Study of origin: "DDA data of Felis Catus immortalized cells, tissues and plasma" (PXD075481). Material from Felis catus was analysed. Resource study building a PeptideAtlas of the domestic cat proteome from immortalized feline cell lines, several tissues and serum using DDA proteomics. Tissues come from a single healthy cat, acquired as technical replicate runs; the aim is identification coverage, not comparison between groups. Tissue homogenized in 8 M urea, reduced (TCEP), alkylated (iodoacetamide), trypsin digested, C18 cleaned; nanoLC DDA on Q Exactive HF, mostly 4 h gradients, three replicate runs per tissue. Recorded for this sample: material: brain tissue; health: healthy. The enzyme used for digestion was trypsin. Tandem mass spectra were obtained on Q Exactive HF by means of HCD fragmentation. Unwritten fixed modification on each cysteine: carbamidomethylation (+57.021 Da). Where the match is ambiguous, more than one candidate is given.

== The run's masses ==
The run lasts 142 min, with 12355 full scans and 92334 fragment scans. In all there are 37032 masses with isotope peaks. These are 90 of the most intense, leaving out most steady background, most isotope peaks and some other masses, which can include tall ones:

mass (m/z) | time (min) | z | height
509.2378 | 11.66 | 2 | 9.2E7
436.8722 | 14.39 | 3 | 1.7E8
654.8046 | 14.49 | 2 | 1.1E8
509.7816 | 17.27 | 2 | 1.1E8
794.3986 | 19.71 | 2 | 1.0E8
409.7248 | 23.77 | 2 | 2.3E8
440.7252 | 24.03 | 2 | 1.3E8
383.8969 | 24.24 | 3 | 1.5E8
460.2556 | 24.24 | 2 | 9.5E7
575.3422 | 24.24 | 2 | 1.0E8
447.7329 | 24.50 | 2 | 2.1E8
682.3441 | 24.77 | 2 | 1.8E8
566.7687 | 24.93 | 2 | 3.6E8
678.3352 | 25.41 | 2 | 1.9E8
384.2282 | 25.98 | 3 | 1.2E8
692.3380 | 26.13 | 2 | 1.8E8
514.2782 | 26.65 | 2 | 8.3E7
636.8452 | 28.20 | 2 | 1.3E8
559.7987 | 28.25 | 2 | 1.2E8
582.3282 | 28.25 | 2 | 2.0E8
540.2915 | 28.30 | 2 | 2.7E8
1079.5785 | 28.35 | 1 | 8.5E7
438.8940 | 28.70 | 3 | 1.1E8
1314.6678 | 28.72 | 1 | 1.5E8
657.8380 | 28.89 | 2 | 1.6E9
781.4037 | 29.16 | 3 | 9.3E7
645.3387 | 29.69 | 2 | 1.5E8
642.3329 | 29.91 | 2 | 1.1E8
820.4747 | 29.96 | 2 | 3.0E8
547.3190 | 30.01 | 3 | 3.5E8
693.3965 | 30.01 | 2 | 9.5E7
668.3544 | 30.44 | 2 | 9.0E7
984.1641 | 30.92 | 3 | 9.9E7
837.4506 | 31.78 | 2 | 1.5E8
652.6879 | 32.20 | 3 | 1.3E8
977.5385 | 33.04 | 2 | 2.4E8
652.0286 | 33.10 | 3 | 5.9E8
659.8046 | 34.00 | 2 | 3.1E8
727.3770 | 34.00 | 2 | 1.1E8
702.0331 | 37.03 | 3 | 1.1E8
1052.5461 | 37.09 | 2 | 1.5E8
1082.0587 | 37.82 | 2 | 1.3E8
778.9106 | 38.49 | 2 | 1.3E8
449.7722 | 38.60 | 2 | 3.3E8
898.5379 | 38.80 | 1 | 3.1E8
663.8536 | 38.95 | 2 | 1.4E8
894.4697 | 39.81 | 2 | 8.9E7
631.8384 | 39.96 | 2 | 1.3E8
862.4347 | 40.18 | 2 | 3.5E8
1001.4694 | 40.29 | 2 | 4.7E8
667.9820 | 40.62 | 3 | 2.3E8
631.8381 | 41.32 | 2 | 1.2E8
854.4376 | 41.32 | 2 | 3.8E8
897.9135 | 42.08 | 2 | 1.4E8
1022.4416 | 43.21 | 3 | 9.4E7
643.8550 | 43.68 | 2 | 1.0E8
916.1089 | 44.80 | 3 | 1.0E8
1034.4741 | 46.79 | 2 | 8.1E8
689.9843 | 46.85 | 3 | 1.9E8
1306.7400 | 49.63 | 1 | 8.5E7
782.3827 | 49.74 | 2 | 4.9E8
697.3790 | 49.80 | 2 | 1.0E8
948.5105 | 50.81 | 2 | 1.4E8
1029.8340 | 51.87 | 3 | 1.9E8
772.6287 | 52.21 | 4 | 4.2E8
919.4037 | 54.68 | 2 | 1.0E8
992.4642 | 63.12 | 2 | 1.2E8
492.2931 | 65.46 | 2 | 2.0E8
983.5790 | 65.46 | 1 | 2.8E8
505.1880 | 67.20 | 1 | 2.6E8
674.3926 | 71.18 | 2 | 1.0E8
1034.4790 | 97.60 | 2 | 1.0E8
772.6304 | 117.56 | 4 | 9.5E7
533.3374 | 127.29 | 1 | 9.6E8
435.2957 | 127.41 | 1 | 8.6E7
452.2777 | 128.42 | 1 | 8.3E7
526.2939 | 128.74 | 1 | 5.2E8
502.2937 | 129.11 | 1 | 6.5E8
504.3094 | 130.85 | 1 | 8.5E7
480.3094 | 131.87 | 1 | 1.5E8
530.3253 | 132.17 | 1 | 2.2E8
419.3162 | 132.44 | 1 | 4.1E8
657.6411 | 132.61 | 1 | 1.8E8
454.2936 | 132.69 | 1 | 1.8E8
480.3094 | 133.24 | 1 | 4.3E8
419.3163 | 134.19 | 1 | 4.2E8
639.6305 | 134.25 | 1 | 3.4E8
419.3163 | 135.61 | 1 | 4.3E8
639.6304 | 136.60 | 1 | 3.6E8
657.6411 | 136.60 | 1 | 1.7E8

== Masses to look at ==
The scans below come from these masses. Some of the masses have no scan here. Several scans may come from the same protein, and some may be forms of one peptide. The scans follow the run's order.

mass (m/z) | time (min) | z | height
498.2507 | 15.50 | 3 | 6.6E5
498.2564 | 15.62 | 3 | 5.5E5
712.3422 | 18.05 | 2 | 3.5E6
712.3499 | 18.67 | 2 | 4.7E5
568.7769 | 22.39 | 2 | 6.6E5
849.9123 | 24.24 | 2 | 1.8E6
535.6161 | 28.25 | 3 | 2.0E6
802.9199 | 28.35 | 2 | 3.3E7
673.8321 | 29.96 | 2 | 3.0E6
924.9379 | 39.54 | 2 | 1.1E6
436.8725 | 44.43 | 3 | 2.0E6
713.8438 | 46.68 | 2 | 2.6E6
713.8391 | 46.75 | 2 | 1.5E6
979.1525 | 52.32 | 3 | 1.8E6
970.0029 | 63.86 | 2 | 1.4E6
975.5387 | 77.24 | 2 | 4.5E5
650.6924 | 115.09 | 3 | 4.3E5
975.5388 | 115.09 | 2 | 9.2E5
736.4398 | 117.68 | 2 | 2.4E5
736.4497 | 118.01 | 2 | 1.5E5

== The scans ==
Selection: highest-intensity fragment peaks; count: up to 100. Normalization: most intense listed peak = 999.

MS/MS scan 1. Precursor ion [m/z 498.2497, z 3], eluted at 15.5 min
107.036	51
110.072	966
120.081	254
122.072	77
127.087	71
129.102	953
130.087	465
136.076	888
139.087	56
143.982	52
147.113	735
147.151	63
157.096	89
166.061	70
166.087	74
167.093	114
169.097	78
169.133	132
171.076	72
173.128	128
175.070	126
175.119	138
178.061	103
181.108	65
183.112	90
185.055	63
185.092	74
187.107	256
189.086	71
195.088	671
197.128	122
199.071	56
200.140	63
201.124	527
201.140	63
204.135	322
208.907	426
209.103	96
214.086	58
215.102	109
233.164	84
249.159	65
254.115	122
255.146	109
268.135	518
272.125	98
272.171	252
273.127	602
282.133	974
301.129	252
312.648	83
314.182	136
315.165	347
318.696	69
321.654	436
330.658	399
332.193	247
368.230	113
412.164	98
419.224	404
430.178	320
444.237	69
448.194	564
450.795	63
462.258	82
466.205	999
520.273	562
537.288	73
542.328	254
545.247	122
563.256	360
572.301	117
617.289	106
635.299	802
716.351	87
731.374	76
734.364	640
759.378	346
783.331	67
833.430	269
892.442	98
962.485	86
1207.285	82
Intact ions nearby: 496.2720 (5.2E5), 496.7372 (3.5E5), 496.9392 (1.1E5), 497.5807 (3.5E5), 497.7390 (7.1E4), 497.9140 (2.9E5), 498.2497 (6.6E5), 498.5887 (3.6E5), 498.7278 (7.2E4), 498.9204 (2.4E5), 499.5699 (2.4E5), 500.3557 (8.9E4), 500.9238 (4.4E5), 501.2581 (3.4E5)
Explained peaks:
m/z 147.113: y1
m/z 204.135: y2
m/z 332.193: y3
m/z 419.224: y4
m/z 520.273: y5
m/z 635.299: y6
m/z 734.364: y7
m/z 833.430: y8
m/z 195.088: b2
m/z 466.205: b5
m/z 563.256: b6
m/z 282.133: b6^2+
m/z 330.658: b7^2+
m/z 759.378: b8
m/z 129.102: y1-18
m/z 130.087: y1-17
m/z 187.107: y2-17
m/z 314.182: y3-18
m/z 315.165: y3-17
m/z 617.289: y6-18
m/z 716.351: y7-18
m/z 448.194: b5-18
m/z 545.247: b6-18
m/z 273.127: b6-18^2+
m/z 321.654: b7-18^2+
m/z 167.093: a2
m/z 157.096: int. PS-28
m/z 169.133: int. PV-28
m/z 171.076: int. TS-18
m/z 175.070: int. SS
m/z 185.092: int. PS
m/z 189.086: int. TS
m/z 197.128: int. PV
m/z 215.102: int. VD
m/z 254.115: int. PSS-18
m/z 272.125: int. PSS
m/z 110.072: imm(H)
Ranked matches: {"GHPSSPPVVDTSQGK": 0.99}

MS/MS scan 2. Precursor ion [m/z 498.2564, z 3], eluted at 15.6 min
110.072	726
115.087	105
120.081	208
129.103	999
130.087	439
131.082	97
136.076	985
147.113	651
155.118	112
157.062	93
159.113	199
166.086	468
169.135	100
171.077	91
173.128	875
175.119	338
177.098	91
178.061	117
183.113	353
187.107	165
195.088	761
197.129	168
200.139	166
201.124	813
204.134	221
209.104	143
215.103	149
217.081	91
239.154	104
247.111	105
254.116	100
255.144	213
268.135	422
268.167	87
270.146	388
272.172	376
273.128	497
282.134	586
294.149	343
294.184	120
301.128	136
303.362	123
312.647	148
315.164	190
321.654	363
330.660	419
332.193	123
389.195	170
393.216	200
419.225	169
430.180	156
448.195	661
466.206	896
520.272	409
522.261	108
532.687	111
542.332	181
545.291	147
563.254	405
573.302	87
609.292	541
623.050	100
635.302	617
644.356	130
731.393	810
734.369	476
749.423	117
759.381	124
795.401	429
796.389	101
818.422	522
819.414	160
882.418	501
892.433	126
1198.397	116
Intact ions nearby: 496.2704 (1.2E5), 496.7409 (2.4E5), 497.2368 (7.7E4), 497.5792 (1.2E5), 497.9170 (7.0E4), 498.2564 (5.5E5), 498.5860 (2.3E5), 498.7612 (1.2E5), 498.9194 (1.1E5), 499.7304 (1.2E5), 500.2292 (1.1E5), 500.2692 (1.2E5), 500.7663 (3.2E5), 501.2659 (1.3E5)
The same precursor as scan 1 and at about the same time. The peaks in common include scan 1's b8, y1, y2, y3, y4, y5, y6 and y7.
Explained peaks:
m/z 147.113: y1
m/z 204.134: y2
m/z 332.193: y3
m/z 419.225: y4
m/z 520.272: y5
m/z 635.302: y6
m/z 734.369: y7
m/z 195.088: b2
m/z 466.206: b5
m/z 563.254: b6
m/z 282.134: b6^2+
m/z 330.660: b7^2+
m/z 759.381: b8
m/z 129.103: y1-18
m/z 130.087: y1-17
m/z 187.107: y2-17
m/z 315.164: y3-17
m/z 448.195: b5-18
m/z 273.128: b6-18^2+
m/z 321.654: b7-18^2+
m/z 294.184: int. PPV
m/z 110.072: imm(H)
Ranked matches: {"GHPSSPPVVDTSQGK": 0.99}

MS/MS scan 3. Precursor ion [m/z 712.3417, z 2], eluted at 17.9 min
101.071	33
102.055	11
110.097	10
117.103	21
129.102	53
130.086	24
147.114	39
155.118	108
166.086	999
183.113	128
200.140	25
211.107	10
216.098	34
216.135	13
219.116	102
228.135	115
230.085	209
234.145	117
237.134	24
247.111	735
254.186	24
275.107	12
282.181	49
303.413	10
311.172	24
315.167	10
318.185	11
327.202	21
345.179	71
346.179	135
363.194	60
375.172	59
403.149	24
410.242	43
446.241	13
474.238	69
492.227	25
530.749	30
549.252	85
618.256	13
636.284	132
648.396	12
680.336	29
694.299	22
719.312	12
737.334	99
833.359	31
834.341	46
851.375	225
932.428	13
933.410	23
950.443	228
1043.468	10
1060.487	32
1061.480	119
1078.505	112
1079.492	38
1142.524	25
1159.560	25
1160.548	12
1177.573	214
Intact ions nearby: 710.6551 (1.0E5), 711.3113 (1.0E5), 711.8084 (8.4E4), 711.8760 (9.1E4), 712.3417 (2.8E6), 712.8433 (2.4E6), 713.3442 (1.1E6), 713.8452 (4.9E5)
Explained peaks:
m/z 147.114: y1
m/z 234.145: y2
m/z 492.227: y4
m/z 549.252: y5
m/z 636.284: y6
m/z 737.334: y7
m/z 851.375: y8
m/z 950.443: y9
m/z 1078.505: y10
m/z 1177.573: y11
m/z 247.111: b2
m/z 346.179: b3
m/z 474.238: b4
m/z 129.102: y1-18
m/z 130.086: y1-17
m/z 216.135: y2-18
m/z 345.179: y3-18
m/z 833.359: y8-18
m/z 834.341: y8-17
m/z 932.428: y9-18
m/z 933.410: y9-17
m/z 1060.487: y10-18
m/z 530.749: y10-18^2+
m/z 1159.560: y11-18
m/z 1160.548: y11-17
m/z 183.113: b2-64
m/z 282.181: b3-64
m/z 410.242: b4-64
m/z 219.116: a2
m/z 318.185: a3
m/z 446.241: a4
m/z 200.140: int. VQ-28
m/z 216.098: int. NT
m/z 228.135: int. VQ
m/z 315.167: int. VNT
m/z 327.202: int. VQV
m/z 375.172: int. M[Oxidation]VQ
m/z 403.149: int. SGEE
m/z 101.071: imm(Q)
m/z 102.055: imm(E)
Ranked matches: {"VM[Oxidation]VQVNTSGEESK": 0.99}

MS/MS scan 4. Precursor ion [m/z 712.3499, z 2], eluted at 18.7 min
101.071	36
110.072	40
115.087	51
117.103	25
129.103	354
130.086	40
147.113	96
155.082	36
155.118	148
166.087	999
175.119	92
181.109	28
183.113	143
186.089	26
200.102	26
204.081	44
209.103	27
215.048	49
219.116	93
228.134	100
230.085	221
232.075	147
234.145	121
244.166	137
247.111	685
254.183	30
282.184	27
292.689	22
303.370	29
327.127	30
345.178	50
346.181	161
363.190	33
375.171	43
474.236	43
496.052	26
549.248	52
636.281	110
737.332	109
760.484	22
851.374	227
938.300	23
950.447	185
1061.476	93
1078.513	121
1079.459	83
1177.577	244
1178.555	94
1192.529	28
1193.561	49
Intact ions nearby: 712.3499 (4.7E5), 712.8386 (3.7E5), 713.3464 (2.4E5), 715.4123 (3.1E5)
Same precursor as scan 3. Shared peaks include that scan's y2, y5, y6, y7, y8, y9, y10 and y11.
Explained peaks:
m/z 147.113: y1
m/z 234.145: y2
m/z 363.190: y3
m/z 549.248: y5
m/z 636.281: y6
m/z 737.332: y7
m/z 851.374: y8
m/z 950.447: y9
m/z 1078.513: y10
m/z 1177.577: y11
m/z 247.111: b2
m/z 346.181: b3
m/z 474.236: b4
m/z 1061.476: b10
m/z 129.103: y1-18
m/z 130.086: y1-17
m/z 345.178: y3-18
m/z 183.113: b2-64
m/z 282.184: b3-64
m/z 219.116: a2
m/z 228.134: int. VQ
m/z 375.171: int. M[Oxidation]VQ
m/z 101.071: imm(Q)
Ranked matches: {"VM[Oxidation]VQVNTSGEESK": 0.99}

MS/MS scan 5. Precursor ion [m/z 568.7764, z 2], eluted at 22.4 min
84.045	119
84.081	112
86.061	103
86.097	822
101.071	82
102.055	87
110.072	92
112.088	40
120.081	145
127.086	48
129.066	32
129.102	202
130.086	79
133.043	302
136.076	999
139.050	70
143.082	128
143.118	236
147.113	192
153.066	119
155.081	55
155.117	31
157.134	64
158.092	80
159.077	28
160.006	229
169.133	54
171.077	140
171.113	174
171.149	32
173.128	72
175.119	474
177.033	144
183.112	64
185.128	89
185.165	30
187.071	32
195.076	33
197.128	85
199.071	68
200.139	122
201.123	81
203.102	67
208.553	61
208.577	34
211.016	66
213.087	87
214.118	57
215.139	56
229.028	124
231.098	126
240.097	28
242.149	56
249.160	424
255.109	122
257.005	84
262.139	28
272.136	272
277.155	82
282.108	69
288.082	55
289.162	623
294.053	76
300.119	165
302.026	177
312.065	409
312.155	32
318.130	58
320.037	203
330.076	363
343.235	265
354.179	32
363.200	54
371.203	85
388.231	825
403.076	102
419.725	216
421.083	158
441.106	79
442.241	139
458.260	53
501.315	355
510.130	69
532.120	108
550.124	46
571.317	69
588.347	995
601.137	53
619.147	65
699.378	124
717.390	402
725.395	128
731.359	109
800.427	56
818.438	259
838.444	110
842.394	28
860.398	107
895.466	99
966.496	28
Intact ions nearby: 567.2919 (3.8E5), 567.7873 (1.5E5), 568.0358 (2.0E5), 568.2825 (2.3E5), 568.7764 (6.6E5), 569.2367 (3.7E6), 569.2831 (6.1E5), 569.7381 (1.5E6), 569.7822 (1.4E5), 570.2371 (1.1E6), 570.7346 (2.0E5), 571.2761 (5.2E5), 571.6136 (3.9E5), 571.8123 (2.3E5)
Explained peaks:
m/z 147.113: y1
m/z 343.235: y3
m/z 458.260: y4
m/z 731.359: y7
m/z 860.398: y8
m/z 277.155: b2
m/z 129.102: y1-18
m/z 130.086: y1-17
m/z 842.394: y8-18
m/z 249.160: a2
m/z 312.155: int. DPV
m/z 84.045: imm(E-18)
m/z 84.081: imm(K-17)
m/z 86.097: imm(L/I)
m/z 102.055: imm(E)
m/z 136.076: imm(Y)
Ranked matches: {"YLEGTDDPVK": 0.99}

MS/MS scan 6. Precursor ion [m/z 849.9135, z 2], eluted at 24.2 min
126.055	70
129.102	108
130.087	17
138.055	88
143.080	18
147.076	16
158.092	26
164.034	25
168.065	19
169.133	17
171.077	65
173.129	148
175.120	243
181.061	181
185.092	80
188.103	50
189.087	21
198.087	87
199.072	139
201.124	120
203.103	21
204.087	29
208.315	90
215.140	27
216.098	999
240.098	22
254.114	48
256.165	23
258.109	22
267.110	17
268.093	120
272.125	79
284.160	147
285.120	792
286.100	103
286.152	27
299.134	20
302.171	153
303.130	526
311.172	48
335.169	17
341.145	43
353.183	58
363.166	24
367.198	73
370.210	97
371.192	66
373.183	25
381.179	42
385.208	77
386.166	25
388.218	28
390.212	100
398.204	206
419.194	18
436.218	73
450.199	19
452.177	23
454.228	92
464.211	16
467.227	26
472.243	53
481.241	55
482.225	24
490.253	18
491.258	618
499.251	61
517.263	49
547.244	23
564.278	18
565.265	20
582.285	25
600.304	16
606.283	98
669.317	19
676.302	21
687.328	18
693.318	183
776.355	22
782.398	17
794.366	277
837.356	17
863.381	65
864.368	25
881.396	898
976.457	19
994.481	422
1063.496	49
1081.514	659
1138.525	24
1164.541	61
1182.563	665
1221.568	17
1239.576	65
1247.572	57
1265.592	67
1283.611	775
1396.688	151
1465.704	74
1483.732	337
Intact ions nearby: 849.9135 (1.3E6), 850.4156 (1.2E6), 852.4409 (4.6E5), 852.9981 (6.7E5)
Explained peaks:
m/z 175.120: y1
m/z 390.212: y3
m/z 491.258: y4
m/z 606.283: y5
m/z 693.318: y6
m/z 794.366: y7
m/z 881.396: y8
m/z 994.481: y9
m/z 1081.514: y10
m/z 1182.563: y11
m/z 1283.611: y12
m/z 1396.688: y13
m/z 1483.732: y14
m/z 216.098: b2
m/z 303.130: b3
m/z 517.263: b5
m/z 158.092: y1-17
m/z 286.152: y2-17
m/z 373.183: y3-17
m/z 776.355: y7-18
m/z 863.381: y8-18
m/z 864.368: y8-17
m/z 1063.496: y10-18
m/z 1164.541: y11-18
m/z 1265.592: y12-18
m/z 1465.704: y14-18
m/z 198.087: b2-18
m/z 199.072: b2-17
m/z 285.120: b3-18
m/z 286.100: b3-17
m/z 398.204: b4-18
m/z 499.251: b5-18
m/z 600.304: b6-18
m/z 687.328: b7-18
m/z 188.103: a2
m/z 171.077: int. TS-18
m/z 173.129: int. SL-28
m/z 185.092: int. TT-18
m/z 189.087: int. TS
m/z 201.124: int. SL
m/z 203.103: int. TT
m/z 215.140: int. LT
m/z 284.160: int. SLT-18
m/z 302.171: int. SLT
Ranked matches: {"SQSLTTSLSTSDTSQR": 0.99}

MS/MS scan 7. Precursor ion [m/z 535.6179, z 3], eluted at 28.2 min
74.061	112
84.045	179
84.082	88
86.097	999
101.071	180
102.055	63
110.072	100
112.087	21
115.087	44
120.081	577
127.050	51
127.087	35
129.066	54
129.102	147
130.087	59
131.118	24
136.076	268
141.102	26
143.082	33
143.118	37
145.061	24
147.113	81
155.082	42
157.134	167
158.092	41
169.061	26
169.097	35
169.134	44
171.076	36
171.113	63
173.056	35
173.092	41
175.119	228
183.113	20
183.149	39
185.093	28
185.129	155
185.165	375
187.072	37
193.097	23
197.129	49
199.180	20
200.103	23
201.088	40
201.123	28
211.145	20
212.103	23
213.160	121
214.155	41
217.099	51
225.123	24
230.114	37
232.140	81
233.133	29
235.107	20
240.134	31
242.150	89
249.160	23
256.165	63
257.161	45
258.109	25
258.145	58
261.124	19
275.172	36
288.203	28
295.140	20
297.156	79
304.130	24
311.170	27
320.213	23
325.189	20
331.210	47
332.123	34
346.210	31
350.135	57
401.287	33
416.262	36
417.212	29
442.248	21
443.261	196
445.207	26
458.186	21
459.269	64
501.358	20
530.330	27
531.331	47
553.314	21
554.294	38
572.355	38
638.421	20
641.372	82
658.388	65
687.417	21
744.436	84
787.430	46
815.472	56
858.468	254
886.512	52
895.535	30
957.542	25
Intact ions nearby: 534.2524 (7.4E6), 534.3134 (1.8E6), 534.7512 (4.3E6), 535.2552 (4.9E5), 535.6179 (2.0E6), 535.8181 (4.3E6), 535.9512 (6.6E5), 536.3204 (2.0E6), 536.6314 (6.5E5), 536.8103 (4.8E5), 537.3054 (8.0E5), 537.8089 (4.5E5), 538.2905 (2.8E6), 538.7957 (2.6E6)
Explained peaks:
m/z 147.113: y1
m/z 74.061: y1^2+
m/z 275.172: y2
m/z 346.210: y3
m/z 443.261: y4
m/z 187.072: b2
m/z 350.135: b3
m/z 129.102: y1-18
m/z 130.087: y1-17
m/z 257.161: y2-18
m/z 258.145: y2-17
m/z 554.294: y5-17
m/z 169.061: b2-18
m/z 332.123: b3-18
m/z 445.207: b4-18
m/z 102.055: a1
m/z 212.103: int. GAT-18
m/z 230.114: int. GAT
m/z 242.150: int. IGA
m/z 297.156: int. QPA
m/z 84.045: imm(E-18)
m/z 84.082: imm(K-17)
m/z 86.097: imm(L/I)
m/z 101.071: imm(Q)
m/z 136.076: imm(Y)
Ranked matches: {"EGYLQIGATTQPAQK": 0.90}

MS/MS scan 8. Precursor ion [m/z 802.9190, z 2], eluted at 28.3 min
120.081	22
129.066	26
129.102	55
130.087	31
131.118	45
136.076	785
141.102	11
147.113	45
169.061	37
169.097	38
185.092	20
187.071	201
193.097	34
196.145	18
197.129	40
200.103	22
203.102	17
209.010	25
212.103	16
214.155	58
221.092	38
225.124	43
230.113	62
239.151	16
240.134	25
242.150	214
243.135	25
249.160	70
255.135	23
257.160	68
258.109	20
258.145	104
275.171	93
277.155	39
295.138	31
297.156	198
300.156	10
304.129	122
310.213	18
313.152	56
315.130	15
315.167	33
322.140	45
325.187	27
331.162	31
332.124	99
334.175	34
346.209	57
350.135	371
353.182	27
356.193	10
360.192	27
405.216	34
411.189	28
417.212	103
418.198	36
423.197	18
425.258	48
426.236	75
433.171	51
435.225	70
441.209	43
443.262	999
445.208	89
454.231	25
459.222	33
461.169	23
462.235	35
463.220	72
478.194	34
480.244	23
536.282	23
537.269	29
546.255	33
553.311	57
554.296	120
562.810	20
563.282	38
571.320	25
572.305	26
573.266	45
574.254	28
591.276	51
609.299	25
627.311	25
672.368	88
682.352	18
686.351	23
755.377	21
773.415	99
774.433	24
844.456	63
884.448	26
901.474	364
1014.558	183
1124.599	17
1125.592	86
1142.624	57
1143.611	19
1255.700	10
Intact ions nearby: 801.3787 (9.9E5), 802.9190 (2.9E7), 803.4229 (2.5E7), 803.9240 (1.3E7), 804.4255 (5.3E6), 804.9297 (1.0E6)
Same neutral mass as scan 7, at another charge and at about the same time. The peaks in common include that scan's b2, b3, y1, y2, y3 and y4.
Explained peaks:
m/z 147.113: y1
m/z 275.171: y2
m/z 346.209: y3
m/z 443.262: y4
m/z 571.320: y5
m/z 672.368: y6
m/z 773.415: y7
m/z 844.456: y8
m/z 901.474: y9
m/z 1014.558: y10
m/z 1142.624: y11
m/z 1255.700: y12
m/z 187.071: b2
m/z 350.135: b3
m/z 463.220: b4
m/z 591.276: b5
m/z 129.102: y1-18
m/z 130.087: y1-17
m/z 257.160: y2-18
m/z 258.145: y2-17
m/z 426.236: y4-17
m/z 554.296: y5-17
m/z 884.448: y9-17
m/z 1124.599: y11-18
m/z 1125.592: y11-17
m/z 562.810: y11-18^2+
m/z 169.061: b2-18
m/z 332.124: b3-18
m/z 445.208: b4-18
m/z 573.266: b5-18
m/z 574.254: b5-17
m/z 686.351: b6-18
m/z 322.140: a3
m/z 435.225: a4
m/z 563.282: a5
m/z 129.066: int. GA
m/z 141.102: int. PA-28
m/z 169.097: int. PA
m/z 185.092: int. TT-18
m/z 193.097: int. GY-28
m/z 200.103: int. AQ
m/z 203.102: int. TT
m/z 212.103: int. TQ-18
m/z 214.155: int. LQ-28
m/z 221.092: int. GY
m/z 230.113: int. TQ
m/z 242.150: int. LQ
m/z 249.160: int. YL-28
m/z 277.155: int. YL
m/z 297.156: int. QPA
m/z 313.152: int. TTQ-18
m/z 331.162: int. TTQ
m/z 334.175: int. GYL
m/z 405.216: int. YLQ
m/z 462.235: int. GYLQ
m/z 136.076: imm(Y)
Ranked matches: {"EGYLQIGATTQPAQK": 0.99}

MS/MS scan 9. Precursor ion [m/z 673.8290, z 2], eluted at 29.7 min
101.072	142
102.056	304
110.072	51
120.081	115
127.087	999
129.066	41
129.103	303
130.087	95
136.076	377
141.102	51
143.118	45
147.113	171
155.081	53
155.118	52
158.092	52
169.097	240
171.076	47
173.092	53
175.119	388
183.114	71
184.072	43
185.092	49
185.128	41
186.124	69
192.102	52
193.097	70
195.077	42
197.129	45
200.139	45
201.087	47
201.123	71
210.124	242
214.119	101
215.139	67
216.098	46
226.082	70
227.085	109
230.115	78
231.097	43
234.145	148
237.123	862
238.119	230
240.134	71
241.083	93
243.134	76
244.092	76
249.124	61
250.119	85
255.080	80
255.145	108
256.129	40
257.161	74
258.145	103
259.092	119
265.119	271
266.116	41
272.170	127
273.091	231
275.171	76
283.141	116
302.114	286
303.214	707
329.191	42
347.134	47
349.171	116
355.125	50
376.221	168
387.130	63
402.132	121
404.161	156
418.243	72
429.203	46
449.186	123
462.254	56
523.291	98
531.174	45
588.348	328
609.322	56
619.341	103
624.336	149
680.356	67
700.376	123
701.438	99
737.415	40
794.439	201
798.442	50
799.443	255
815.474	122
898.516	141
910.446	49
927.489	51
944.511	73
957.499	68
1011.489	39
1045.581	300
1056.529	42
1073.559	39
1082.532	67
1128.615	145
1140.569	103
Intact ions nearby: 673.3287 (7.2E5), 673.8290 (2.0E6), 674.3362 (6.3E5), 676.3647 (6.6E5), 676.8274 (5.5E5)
Explained peaks:
m/z 147.113: y1
m/z 234.145: y2
m/z 349.171: y3
m/z 462.254: y4
m/z 609.322: y5
m/z 680.356: y6
m/z 910.446: y8
m/z 1011.489: y9
m/z 1082.532: y10
m/z 265.119: b2
m/z 129.103: y1-18
m/z 130.087: y1-17
m/z 237.123: a2
m/z 102.056: imm(E)
m/z 120.081: imm(F)
m/z 136.076: imm(Y)
Ranked matches: {"TYATTEAFIDSK": 0.99}

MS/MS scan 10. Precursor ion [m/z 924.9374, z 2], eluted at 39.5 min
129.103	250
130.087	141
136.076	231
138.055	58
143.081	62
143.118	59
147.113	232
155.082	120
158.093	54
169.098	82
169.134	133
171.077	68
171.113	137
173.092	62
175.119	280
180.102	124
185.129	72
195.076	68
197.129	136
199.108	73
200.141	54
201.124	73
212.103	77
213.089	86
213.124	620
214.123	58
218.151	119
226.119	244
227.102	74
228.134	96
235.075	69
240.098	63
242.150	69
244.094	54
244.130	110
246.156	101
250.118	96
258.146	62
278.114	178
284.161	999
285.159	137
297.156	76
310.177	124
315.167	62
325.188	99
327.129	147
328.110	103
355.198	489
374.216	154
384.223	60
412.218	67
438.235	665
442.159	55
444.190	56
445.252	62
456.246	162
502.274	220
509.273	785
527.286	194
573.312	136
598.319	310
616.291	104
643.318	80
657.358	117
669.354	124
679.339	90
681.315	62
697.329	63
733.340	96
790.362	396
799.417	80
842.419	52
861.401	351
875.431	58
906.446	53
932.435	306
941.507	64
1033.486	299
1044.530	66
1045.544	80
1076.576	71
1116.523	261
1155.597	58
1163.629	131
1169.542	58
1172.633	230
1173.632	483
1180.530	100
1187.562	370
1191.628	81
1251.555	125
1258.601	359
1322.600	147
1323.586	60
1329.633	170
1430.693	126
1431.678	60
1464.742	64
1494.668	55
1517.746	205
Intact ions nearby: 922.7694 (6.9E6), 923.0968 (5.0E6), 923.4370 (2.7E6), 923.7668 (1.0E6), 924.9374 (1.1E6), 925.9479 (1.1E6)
Explained peaks:
m/z 175.119: y1
m/z 246.156: y2
m/z 374.216: y4
m/z 445.252: y5
m/z 502.274: y6
m/z 573.312: y7
m/z 733.340: y8
m/z 790.362: y9
m/z 861.401: y10
m/z 932.435: y11
m/z 1033.486: y12
m/z 1180.530: y13
m/z 1251.555: y14
m/z 1322.600: y15
m/z 697.329: y16^2+
m/z 1494.668: y17
m/z 213.124: b2
m/z 284.161: b3
m/z 355.198: b4
m/z 456.246: b5
m/z 527.286: b6
m/z 598.319: b7
m/z 669.354: b8
m/z 158.093: y1-17
m/z 1116.523: y13-64
m/z 1187.562: y14-64
m/z 1258.601: y15-64
m/z 1329.633: y16-64
m/z 438.235: b5-18
m/z 509.273: b6-18
m/z 185.129: a2
m/z 143.081: int. AA
m/z 143.118: int. VA-28
m/z 155.082: int. AT-18
m/z 171.113: int. VA
m/z 173.092: int. AT
m/z 226.119: int. AAT-18
m/z 242.150: int. VAA
m/z 244.130: int. AAT
m/z 315.167: int. AATA
Ranked matches: {"[Acetyl]-AVAATAAAM[Oxidation]TAAGCAGAGAAR": 0.99}

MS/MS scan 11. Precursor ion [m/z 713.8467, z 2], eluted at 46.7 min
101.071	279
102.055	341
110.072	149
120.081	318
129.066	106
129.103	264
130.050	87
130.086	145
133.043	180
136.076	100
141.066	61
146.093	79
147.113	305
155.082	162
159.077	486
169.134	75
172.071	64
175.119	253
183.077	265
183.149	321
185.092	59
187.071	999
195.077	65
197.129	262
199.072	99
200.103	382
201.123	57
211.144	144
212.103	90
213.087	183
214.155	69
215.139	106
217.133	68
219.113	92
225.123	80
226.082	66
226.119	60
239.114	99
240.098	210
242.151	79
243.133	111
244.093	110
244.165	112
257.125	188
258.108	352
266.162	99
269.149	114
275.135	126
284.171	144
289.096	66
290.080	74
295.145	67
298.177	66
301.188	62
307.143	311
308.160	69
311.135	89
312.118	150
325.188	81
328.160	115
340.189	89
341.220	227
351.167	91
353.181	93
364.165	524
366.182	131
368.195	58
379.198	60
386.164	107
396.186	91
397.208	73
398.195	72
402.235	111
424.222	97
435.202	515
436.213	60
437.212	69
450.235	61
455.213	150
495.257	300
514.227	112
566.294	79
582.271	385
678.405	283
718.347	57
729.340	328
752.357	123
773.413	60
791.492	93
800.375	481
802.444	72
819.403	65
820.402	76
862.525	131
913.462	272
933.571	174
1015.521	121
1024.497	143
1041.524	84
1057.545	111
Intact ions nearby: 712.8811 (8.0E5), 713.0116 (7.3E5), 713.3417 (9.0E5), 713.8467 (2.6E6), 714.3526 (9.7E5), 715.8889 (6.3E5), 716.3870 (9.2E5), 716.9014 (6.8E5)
Explained peaks:
m/z 147.113: y1
m/z 307.143: y2
m/z 364.165: y3
m/z 435.202: y4
m/z 582.271: y5
m/z 729.340: y6
m/z 800.375: y7
m/z 913.462: y8
m/z 1041.524: y9
m/z 187.071: b2
m/z 258.108: b3
m/z 386.164: b4
m/z 514.227: b5
m/z 129.103: y1-18
m/z 130.086: y1-17
m/z 1024.497: y9-17
m/z 240.098: b3-18
m/z 159.077: a2
m/z 289.096: int. AGC
m/z 328.160: int. AQQ
m/z 366.182: int. AFF
m/z 101.071: imm(Q)
m/z 120.081: imm(F)
m/z 133.043: imm(C(cam))
Ranked matches: {"DAAQQIAFFAGCK": 0.99}

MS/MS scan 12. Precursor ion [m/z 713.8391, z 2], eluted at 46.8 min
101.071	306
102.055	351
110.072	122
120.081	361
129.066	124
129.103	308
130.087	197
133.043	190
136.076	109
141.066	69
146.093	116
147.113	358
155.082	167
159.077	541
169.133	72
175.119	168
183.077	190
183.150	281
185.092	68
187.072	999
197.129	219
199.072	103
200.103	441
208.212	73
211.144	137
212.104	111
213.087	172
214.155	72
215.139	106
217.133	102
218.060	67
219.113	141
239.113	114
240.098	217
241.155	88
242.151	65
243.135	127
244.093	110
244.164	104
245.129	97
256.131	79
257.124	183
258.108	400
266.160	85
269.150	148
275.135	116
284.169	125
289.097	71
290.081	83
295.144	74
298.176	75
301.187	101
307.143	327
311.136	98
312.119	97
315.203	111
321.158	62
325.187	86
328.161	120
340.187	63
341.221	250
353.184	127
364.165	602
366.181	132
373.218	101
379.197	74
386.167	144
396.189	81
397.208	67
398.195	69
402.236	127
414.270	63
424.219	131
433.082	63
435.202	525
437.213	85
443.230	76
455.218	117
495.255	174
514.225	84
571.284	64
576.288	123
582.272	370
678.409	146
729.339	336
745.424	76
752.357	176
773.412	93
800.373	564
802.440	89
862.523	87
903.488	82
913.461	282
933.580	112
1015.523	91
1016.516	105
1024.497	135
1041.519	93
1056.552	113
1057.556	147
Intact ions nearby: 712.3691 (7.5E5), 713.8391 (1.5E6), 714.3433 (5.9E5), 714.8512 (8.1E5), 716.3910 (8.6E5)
The same precursor as scan 11 and at about the same time. Shared peaks include scan 11's y2, y3, y4, y5, y6, y7, y8 and y9.
Explained peaks:
m/z 147.113: y1
m/z 307.143: y2
m/z 364.165: y3
m/z 435.202: y4
m/z 582.272: y5
m/z 729.339: y6
m/z 800.373: y7
m/z 913.461: y8
m/z 1041.519: y9
m/z 187.072: b2
m/z 258.108: b3
m/z 386.167: b4
m/z 514.225: b5
m/z 129.103: y1-18
m/z 130.087: y1-17
m/z 1024.497: y9-17
m/z 240.098: b3-18
m/z 159.077: a2
m/z 289.097: int. AGC
m/z 328.161: int. AQQ
m/z 366.181: int. AFF
m/z 101.071: imm(Q)
m/z 120.081: imm(F)
m/z 133.043: imm(C(cam))
Ranked matches: {"DAAQQIAFFAGCK": 0.99}

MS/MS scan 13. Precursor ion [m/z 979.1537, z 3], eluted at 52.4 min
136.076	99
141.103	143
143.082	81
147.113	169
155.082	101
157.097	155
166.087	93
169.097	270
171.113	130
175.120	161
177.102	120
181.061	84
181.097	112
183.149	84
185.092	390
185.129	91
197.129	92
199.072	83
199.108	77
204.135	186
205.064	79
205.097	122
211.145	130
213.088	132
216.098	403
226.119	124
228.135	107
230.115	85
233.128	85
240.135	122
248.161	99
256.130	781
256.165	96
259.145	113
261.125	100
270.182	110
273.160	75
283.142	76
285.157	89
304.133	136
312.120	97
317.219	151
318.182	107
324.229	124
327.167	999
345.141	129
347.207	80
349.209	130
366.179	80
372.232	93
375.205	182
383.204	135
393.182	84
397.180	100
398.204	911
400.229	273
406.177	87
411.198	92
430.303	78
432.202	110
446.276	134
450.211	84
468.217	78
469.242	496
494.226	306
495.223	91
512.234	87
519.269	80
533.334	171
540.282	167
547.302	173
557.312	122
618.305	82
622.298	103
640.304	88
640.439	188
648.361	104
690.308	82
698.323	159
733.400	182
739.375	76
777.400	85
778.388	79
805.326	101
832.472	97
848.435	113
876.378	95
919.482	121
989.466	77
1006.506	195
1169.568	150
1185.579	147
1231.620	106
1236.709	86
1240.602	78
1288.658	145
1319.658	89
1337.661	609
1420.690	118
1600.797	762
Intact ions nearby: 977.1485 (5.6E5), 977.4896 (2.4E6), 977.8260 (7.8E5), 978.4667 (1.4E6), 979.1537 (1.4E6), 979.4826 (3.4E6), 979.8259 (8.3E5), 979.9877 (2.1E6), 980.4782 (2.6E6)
Explained peaks:
m/z 175.120: y1
m/z 400.229: y4
m/z 547.302: y5
m/z 733.400: y7
m/z 832.472: y8
m/z 1231.620: y12
m/z 1288.658: y13
m/z 1600.797: y17
m/z 185.092: b2
m/z 256.130: b3
m/z 327.167: b4
m/z 398.204: b5
m/z 469.242: b6
m/z 540.282: b7
m/z 383.204: y4-17
m/z 157.097: a2
m/z 228.135: a3
m/z 216.098: int. SGA
m/z 226.119: int. AGP
m/z 230.115: int. AGT
m/z 283.142: int. AGPG
m/z 285.157: int. AAAA
m/z 411.198: int. PGAGGA
Ranked matches: {"[Acetyl]-AAAAAAAGPGAGGAGTAVPSGAGPCAAVSVFPGAR": 0.90}
Another precursor seems to contribute: GFLGVM[Oxidation]PAYSAAEDALTTK/2 at m/z 979.48, with y1 147.113, b2 205.097, y2 248.161, b3 318.182, y3 349.209, b4 375.205, y5 533.334, y6 648.361, y7 777.400, y8 848.435, y10 1006.506, y11 1169.568, y12 1240.602, y13 1337.661

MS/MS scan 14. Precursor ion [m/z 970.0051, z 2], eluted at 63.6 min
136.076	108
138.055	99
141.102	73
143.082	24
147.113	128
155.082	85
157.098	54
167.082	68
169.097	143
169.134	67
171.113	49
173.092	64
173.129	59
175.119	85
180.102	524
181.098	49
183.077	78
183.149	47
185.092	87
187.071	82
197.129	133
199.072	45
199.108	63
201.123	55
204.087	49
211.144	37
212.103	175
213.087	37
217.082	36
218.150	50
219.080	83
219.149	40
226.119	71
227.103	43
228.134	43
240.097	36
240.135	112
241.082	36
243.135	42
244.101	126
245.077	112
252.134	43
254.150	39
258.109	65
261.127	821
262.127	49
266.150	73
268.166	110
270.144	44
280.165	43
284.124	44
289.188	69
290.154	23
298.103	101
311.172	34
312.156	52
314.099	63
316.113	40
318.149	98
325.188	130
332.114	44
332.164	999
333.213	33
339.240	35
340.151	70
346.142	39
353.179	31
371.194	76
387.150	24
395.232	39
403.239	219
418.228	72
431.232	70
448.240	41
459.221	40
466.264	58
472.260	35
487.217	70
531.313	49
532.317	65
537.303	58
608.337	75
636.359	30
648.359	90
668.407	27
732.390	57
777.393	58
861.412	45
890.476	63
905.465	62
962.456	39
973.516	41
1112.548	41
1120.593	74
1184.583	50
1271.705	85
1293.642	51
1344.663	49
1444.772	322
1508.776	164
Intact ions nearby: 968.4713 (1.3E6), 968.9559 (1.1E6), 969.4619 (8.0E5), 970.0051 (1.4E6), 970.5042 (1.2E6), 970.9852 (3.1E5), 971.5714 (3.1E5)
Explained peaks:
m/z 147.113: y1
m/z 333.213: y3
m/z 448.240: y4
m/z 648.359: y6
m/z 777.393: y7
m/z 890.476: y8
m/z 1184.583: y10
m/z 1508.776: y13
m/z 261.127: b2
m/z 332.164: b3
m/z 431.232: b4
m/z 973.516: y9-64
m/z 1120.593: y10-64
m/z 1444.772: y13-64
m/z 197.129: b2-64
m/z 268.166: b3-64
m/z 403.239: a4
m/z 311.172: int. VPN
m/z 318.149: int. M[Oxidation]AV
m/z 325.188: int. PNL
Ranked matches: {"LM[Oxidation]AVPNLFM[Oxidation]LETVDSVK": 0.99}
Another precursor seems to contribute: EADESLNFEEQILEAAK/2 at m/z 968.47, with y2 218.150, y3 289.188, b3 316.113, y4 418.228, y5 531.313

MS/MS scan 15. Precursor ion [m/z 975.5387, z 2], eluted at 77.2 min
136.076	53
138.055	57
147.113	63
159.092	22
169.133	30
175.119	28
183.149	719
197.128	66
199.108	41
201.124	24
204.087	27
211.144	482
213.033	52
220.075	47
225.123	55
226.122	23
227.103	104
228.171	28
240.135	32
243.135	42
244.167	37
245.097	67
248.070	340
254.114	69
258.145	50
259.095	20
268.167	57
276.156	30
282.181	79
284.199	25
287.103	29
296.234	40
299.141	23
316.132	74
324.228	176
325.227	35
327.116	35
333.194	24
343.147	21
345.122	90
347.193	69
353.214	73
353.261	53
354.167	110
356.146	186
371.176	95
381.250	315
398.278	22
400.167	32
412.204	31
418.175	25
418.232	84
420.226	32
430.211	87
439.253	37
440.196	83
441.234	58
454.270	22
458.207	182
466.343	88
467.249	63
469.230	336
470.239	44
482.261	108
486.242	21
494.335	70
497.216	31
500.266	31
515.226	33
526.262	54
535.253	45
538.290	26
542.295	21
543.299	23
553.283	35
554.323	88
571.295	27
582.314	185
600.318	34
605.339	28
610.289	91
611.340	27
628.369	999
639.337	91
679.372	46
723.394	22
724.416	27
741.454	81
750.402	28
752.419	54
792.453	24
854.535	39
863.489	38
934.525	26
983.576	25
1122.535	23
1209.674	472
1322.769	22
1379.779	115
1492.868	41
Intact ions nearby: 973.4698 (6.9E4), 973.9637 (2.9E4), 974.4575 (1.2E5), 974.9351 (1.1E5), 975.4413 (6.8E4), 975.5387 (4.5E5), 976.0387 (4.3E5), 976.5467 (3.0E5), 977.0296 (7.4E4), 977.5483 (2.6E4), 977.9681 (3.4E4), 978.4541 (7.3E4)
Explained peaks:
m/z 147.113: y1
m/z 276.156: y2
m/z 347.193: y3
m/z 418.232: y4
m/z 628.369: y6
m/z 741.454: y7
m/z 854.535: y8
m/z 983.576: y9
m/z 1209.674: y11
m/z 605.339: y11^2+
m/z 1322.769: y12
m/z 1379.779: y13
m/z 1492.868: y14
m/z 248.070: b2
m/z 345.122: b3
m/z 458.207: b4
m/z 571.295: b5
m/z 258.145: y2-18
m/z 611.340: y6-17
m/z 724.416: y7-17
m/z 327.116: b3-18
m/z 440.196: b4-18
m/z 553.283: b5-18
m/z 723.394: b7-18
m/z 220.075: a2
m/z 430.211: a4
m/z 543.299: a5
m/z 268.167: int. GIP
m/z 282.181: int. PLA
m/z 284.199: int. IIG
m/z 324.228: int. PII
m/z 356.146: int. PEE
m/z 371.176: int. CPI
m/z 381.250: int. PIIG
m/z 469.230: int. IPEE
m/z 482.261: int. PLAAE
m/z 494.335: int. PIIGI
m/z 582.314: int. PEELI
Ranked matches: {"SCPIIGIPEELIPLAAEK": 0.99}

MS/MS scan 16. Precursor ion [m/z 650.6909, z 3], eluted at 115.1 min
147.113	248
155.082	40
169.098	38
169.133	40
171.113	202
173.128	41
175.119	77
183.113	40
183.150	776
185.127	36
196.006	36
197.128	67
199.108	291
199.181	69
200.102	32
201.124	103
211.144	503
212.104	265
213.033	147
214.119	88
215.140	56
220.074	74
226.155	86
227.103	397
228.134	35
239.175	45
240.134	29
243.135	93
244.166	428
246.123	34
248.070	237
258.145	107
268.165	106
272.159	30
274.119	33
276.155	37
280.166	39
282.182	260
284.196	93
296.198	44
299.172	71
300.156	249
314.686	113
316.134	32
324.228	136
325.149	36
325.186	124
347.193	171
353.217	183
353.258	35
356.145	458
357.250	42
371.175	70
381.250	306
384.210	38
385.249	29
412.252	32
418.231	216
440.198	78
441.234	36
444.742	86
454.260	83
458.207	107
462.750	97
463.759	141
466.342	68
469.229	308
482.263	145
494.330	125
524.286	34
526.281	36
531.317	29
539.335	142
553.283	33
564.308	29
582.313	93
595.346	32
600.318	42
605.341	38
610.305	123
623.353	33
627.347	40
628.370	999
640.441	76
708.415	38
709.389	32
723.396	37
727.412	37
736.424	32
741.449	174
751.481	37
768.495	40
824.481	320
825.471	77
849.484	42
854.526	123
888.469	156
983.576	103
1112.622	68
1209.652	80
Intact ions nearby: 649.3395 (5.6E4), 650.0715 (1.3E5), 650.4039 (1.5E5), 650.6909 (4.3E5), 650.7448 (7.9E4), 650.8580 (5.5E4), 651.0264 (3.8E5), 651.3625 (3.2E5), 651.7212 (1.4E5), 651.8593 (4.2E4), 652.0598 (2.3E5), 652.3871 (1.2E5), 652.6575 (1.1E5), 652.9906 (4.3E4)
The same neutral mass as scan 15, at another charge, but 38 min later. The peaks in common include scan 15's y2, y3, y4, y6, y7, y8, y9 and y11^2+.
Explained peaks:
m/z 147.113: y1
m/z 276.155: y2
m/z 347.193: y3
m/z 418.231: y4
m/z 531.317: y5
m/z 628.370: y6
m/z 314.686: y6^2+
m/z 741.449: y7
m/z 854.526: y8
m/z 983.576: y9
m/z 1112.622: y10
m/z 605.341: y11^2+
m/z 248.070: b2
m/z 458.207: b4
m/z 258.145: y2-18
m/z 440.198: b4-18
m/z 553.283: b5-18
m/z 610.305: b6-18
m/z 220.074: a2
m/z 268.165: int. GIP
m/z 282.182: int. PLA
m/z 284.196: int. IIG
m/z 324.228: int. PII
m/z 353.217: int. PLAA
m/z 356.145: int. PEE
m/z 371.175: int. CPI
m/z 381.250: int. PIIG
m/z 469.229: int. IPEE
m/z 482.263: int. PLAAE
m/z 494.330: int. PIIGI
m/z 582.313: int. PEELI
Ranked matches: {"SCPIIGIPEELIPLAAEK": 0.99}

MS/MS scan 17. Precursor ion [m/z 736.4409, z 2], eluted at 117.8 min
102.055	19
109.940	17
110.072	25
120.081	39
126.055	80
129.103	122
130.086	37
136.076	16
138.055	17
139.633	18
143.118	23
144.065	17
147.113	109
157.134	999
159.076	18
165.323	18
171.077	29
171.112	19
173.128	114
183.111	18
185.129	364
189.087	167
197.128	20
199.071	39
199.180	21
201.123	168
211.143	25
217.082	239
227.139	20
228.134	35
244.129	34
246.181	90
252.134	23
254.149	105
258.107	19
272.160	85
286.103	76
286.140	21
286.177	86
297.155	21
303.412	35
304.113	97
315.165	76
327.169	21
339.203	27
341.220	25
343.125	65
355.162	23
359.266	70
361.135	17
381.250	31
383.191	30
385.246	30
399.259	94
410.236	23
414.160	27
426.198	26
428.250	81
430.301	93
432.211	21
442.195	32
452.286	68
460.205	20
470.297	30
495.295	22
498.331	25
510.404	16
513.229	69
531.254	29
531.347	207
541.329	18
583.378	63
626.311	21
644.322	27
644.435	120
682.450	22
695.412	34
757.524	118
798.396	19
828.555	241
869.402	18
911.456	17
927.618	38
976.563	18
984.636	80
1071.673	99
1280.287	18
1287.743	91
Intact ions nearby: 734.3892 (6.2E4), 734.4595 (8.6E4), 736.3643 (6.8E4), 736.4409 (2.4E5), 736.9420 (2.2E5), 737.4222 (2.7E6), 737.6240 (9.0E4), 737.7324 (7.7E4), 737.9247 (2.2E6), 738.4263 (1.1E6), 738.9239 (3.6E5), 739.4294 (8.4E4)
Explained peaks:
m/z 147.113: y1
m/z 246.181: y2
m/z 359.266: y3
m/z 430.301: y4
m/z 531.347: y5
m/z 644.435: y6
m/z 757.524: y7
m/z 828.555: y8
m/z 927.618: y9
m/z 984.636: y10
m/z 1071.673: y11
m/z 1287.743: y13
m/z 185.129: b2
m/z 272.160: b3
m/z 644.322: b7
m/z 129.103: y1-18
m/z 130.086: y1-17
m/z 254.149: b3-18
m/z 383.191: b4-18
m/z 626.311: b7-18
m/z 157.134: a2
m/z 143.118: int. VA-28
m/z 171.112: int. VA
m/z 173.128: int. IS-28
m/z 183.111: int. IS-18
m/z 189.087: int. SE-28
m/z 199.071: int. SE-18
m/z 201.123: int. IS
m/z 217.082: int. SE
m/z 228.134: int. GVA
m/z 244.129: int. SGV
m/z 286.103: int. SES-18
m/z 286.177: int. ITA
m/z 304.113: int. SES
m/z 315.165: int. SGVA
m/z 341.220: int. GVAL
m/z 361.135: int. SESG
m/z 385.246: int. TALV
m/z 399.259: int. ALIT
m/z 102.055: imm(E)
Ranked matches: {"AISESGVALITALVK": 0.99}

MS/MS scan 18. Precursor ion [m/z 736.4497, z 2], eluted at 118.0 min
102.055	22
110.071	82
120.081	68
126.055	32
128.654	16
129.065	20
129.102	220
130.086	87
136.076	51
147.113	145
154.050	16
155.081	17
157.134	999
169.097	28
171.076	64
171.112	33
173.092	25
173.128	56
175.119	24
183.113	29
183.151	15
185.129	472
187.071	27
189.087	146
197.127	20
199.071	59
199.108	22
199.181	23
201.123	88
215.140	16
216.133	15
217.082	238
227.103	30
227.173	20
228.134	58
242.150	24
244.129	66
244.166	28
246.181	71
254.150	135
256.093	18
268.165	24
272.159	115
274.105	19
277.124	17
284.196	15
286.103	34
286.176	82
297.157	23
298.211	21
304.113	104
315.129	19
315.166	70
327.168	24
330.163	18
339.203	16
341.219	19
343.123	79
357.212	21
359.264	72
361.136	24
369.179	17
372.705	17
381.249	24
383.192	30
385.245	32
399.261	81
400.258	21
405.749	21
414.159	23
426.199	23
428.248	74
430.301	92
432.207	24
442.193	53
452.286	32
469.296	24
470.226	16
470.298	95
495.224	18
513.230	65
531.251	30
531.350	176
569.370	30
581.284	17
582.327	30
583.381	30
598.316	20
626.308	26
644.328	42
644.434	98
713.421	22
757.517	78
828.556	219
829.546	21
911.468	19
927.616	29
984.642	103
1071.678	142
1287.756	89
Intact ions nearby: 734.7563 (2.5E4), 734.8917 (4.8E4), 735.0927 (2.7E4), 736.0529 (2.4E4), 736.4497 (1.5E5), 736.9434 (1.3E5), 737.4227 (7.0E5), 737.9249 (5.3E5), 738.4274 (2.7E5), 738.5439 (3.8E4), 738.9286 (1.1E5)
Same precursor as scan 17 and at about the same time. The peaks in common include scan 17's y5, y6, y7, y8, y9, y10, y11 and y13.
Explained peaks:
m/z 147.113: y1
m/z 246.181: y2
m/z 359.264: y3
m/z 430.301: y4
m/z 531.350: y5
m/z 644.434: y6
m/z 757.517: y7
m/z 828.556: y8
m/z 927.616: y9
m/z 984.642: y10
m/z 1071.678: y11
m/z 1287.756: y13
m/z 185.129: b2
m/z 272.159: b3
m/z 644.328: b7
m/z 129.102: y1-18
m/z 130.086: y1-17
m/z 254.150: b3-18
m/z 383.192: b4-18
m/z 470.226: b5-18
m/z 626.308: b7-18
m/z 157.134: a2
m/z 244.166: a3
m/z 155.081: int. TA-18
m/z 171.112: int. VA
m/z 173.092: int. TA
m/z 173.128: int. IS-28
m/z 183.113: int. IS-18
m/z 189.087: int. SE-28
m/z 197.127: int. IT-18
m/z 199.071: int. SE-18
m/z 201.123: int. IS
m/z 215.140: int. IT
m/z 217.082: int. SE
m/z 228.134: int. GVA
m/z 244.129: int. SGV
m/z 256.093: int. ESG-18
m/z 268.165: int. ITA-18
m/z 274.105: int. ESG
m/z 284.196: int. VAL
m/z 286.103: int. SES-18
m/z 286.176: int. ITA
m/z 298.211: int. ALI
m/z 304.113: int. SES
m/z 315.166: int. SGVA
m/z 330.163: int. ISE
m/z 341.219: int. GVAL
m/z 361.136: int. SESG
m/z 385.245: int. TALV
m/z 399.261: int. ALIT
m/z 102.055: imm(E)
Ranked matches: {"AISESGVALITALVK": 0.99}

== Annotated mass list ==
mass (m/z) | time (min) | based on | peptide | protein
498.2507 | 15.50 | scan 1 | GHPSSPPVVDTSQGK | CES-K1
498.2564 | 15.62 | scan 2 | GHPSSPPVVDTSQGK | CES-K1
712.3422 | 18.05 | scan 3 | VM[Oxidation]VQVNTSGEESK | PLPBP
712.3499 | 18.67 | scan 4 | VM[Oxidation]VQVNTSGEESK | PLPBP
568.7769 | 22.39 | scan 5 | YLEGTDDPVK | CES-K1
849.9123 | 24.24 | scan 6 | SQSLTTSLSTSDTSQR | SYN3
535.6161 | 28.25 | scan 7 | EGYLQIGATTQPAQK | CES-K1
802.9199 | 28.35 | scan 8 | EGYLQIGATTQPAQK | CES-K1
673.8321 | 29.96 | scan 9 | TYATTEAFIDSK | SYN3
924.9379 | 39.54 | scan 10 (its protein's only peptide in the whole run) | [Acetyl]-AVAATAAAM[Oxidation]TAAGCAGAGAAR | ADPRS (rests on one peptide)
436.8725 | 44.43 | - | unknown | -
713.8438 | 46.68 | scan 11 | DAAQQIAFFAGCK | CES-K1
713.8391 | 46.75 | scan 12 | DAAQQIAFFAGCK | CES-K1
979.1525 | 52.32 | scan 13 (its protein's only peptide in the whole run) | [Acetyl]-AAAAAAAGPGAGGAGTAVPSGAGPCAAVSVFPGAR | CARM1 (rests on one peptide)
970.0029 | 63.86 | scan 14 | LM[Oxidation]AVPNLFM[Oxidation]LETVDSVK | PLPBP
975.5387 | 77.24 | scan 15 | SCPIIGIPEELIPLAAEK | CES-K1
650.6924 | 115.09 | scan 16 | SCPIIGIPEELIPLAAEK | CES-K1
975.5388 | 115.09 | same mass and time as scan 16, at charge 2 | SCPIIGIPEELIPLAAEK | CES-K1
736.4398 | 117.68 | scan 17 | AISESGVALITALVK | CES-K1
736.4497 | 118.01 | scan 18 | AISESGVALITALVK | CES-K1

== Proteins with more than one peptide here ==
- Scans 1, 2, 5, 7, 8, 11, 12, 15, 16, 17 and 18: 6 peptides of Carboxylic ester hydrolase (CES-K1, Q766D7). These scans cover residues 19-33, 244-258, 263-275, 384-411 and 523-537 of its 566 residues.
- Scans 3, 4 and 14: 2 peptides of Pyridoxal phosphate homeostasis protein (PLPBP, A0ABI7ZY91). These scans cover residues 170-186 and 206-218 of its 340 residues.
- Scans 6 and 9: 2 peptides of Synapsin III (SYN3, A0ABI7ZEI3). These scans cover residues 279-290 and 539-554 of its 580 residues.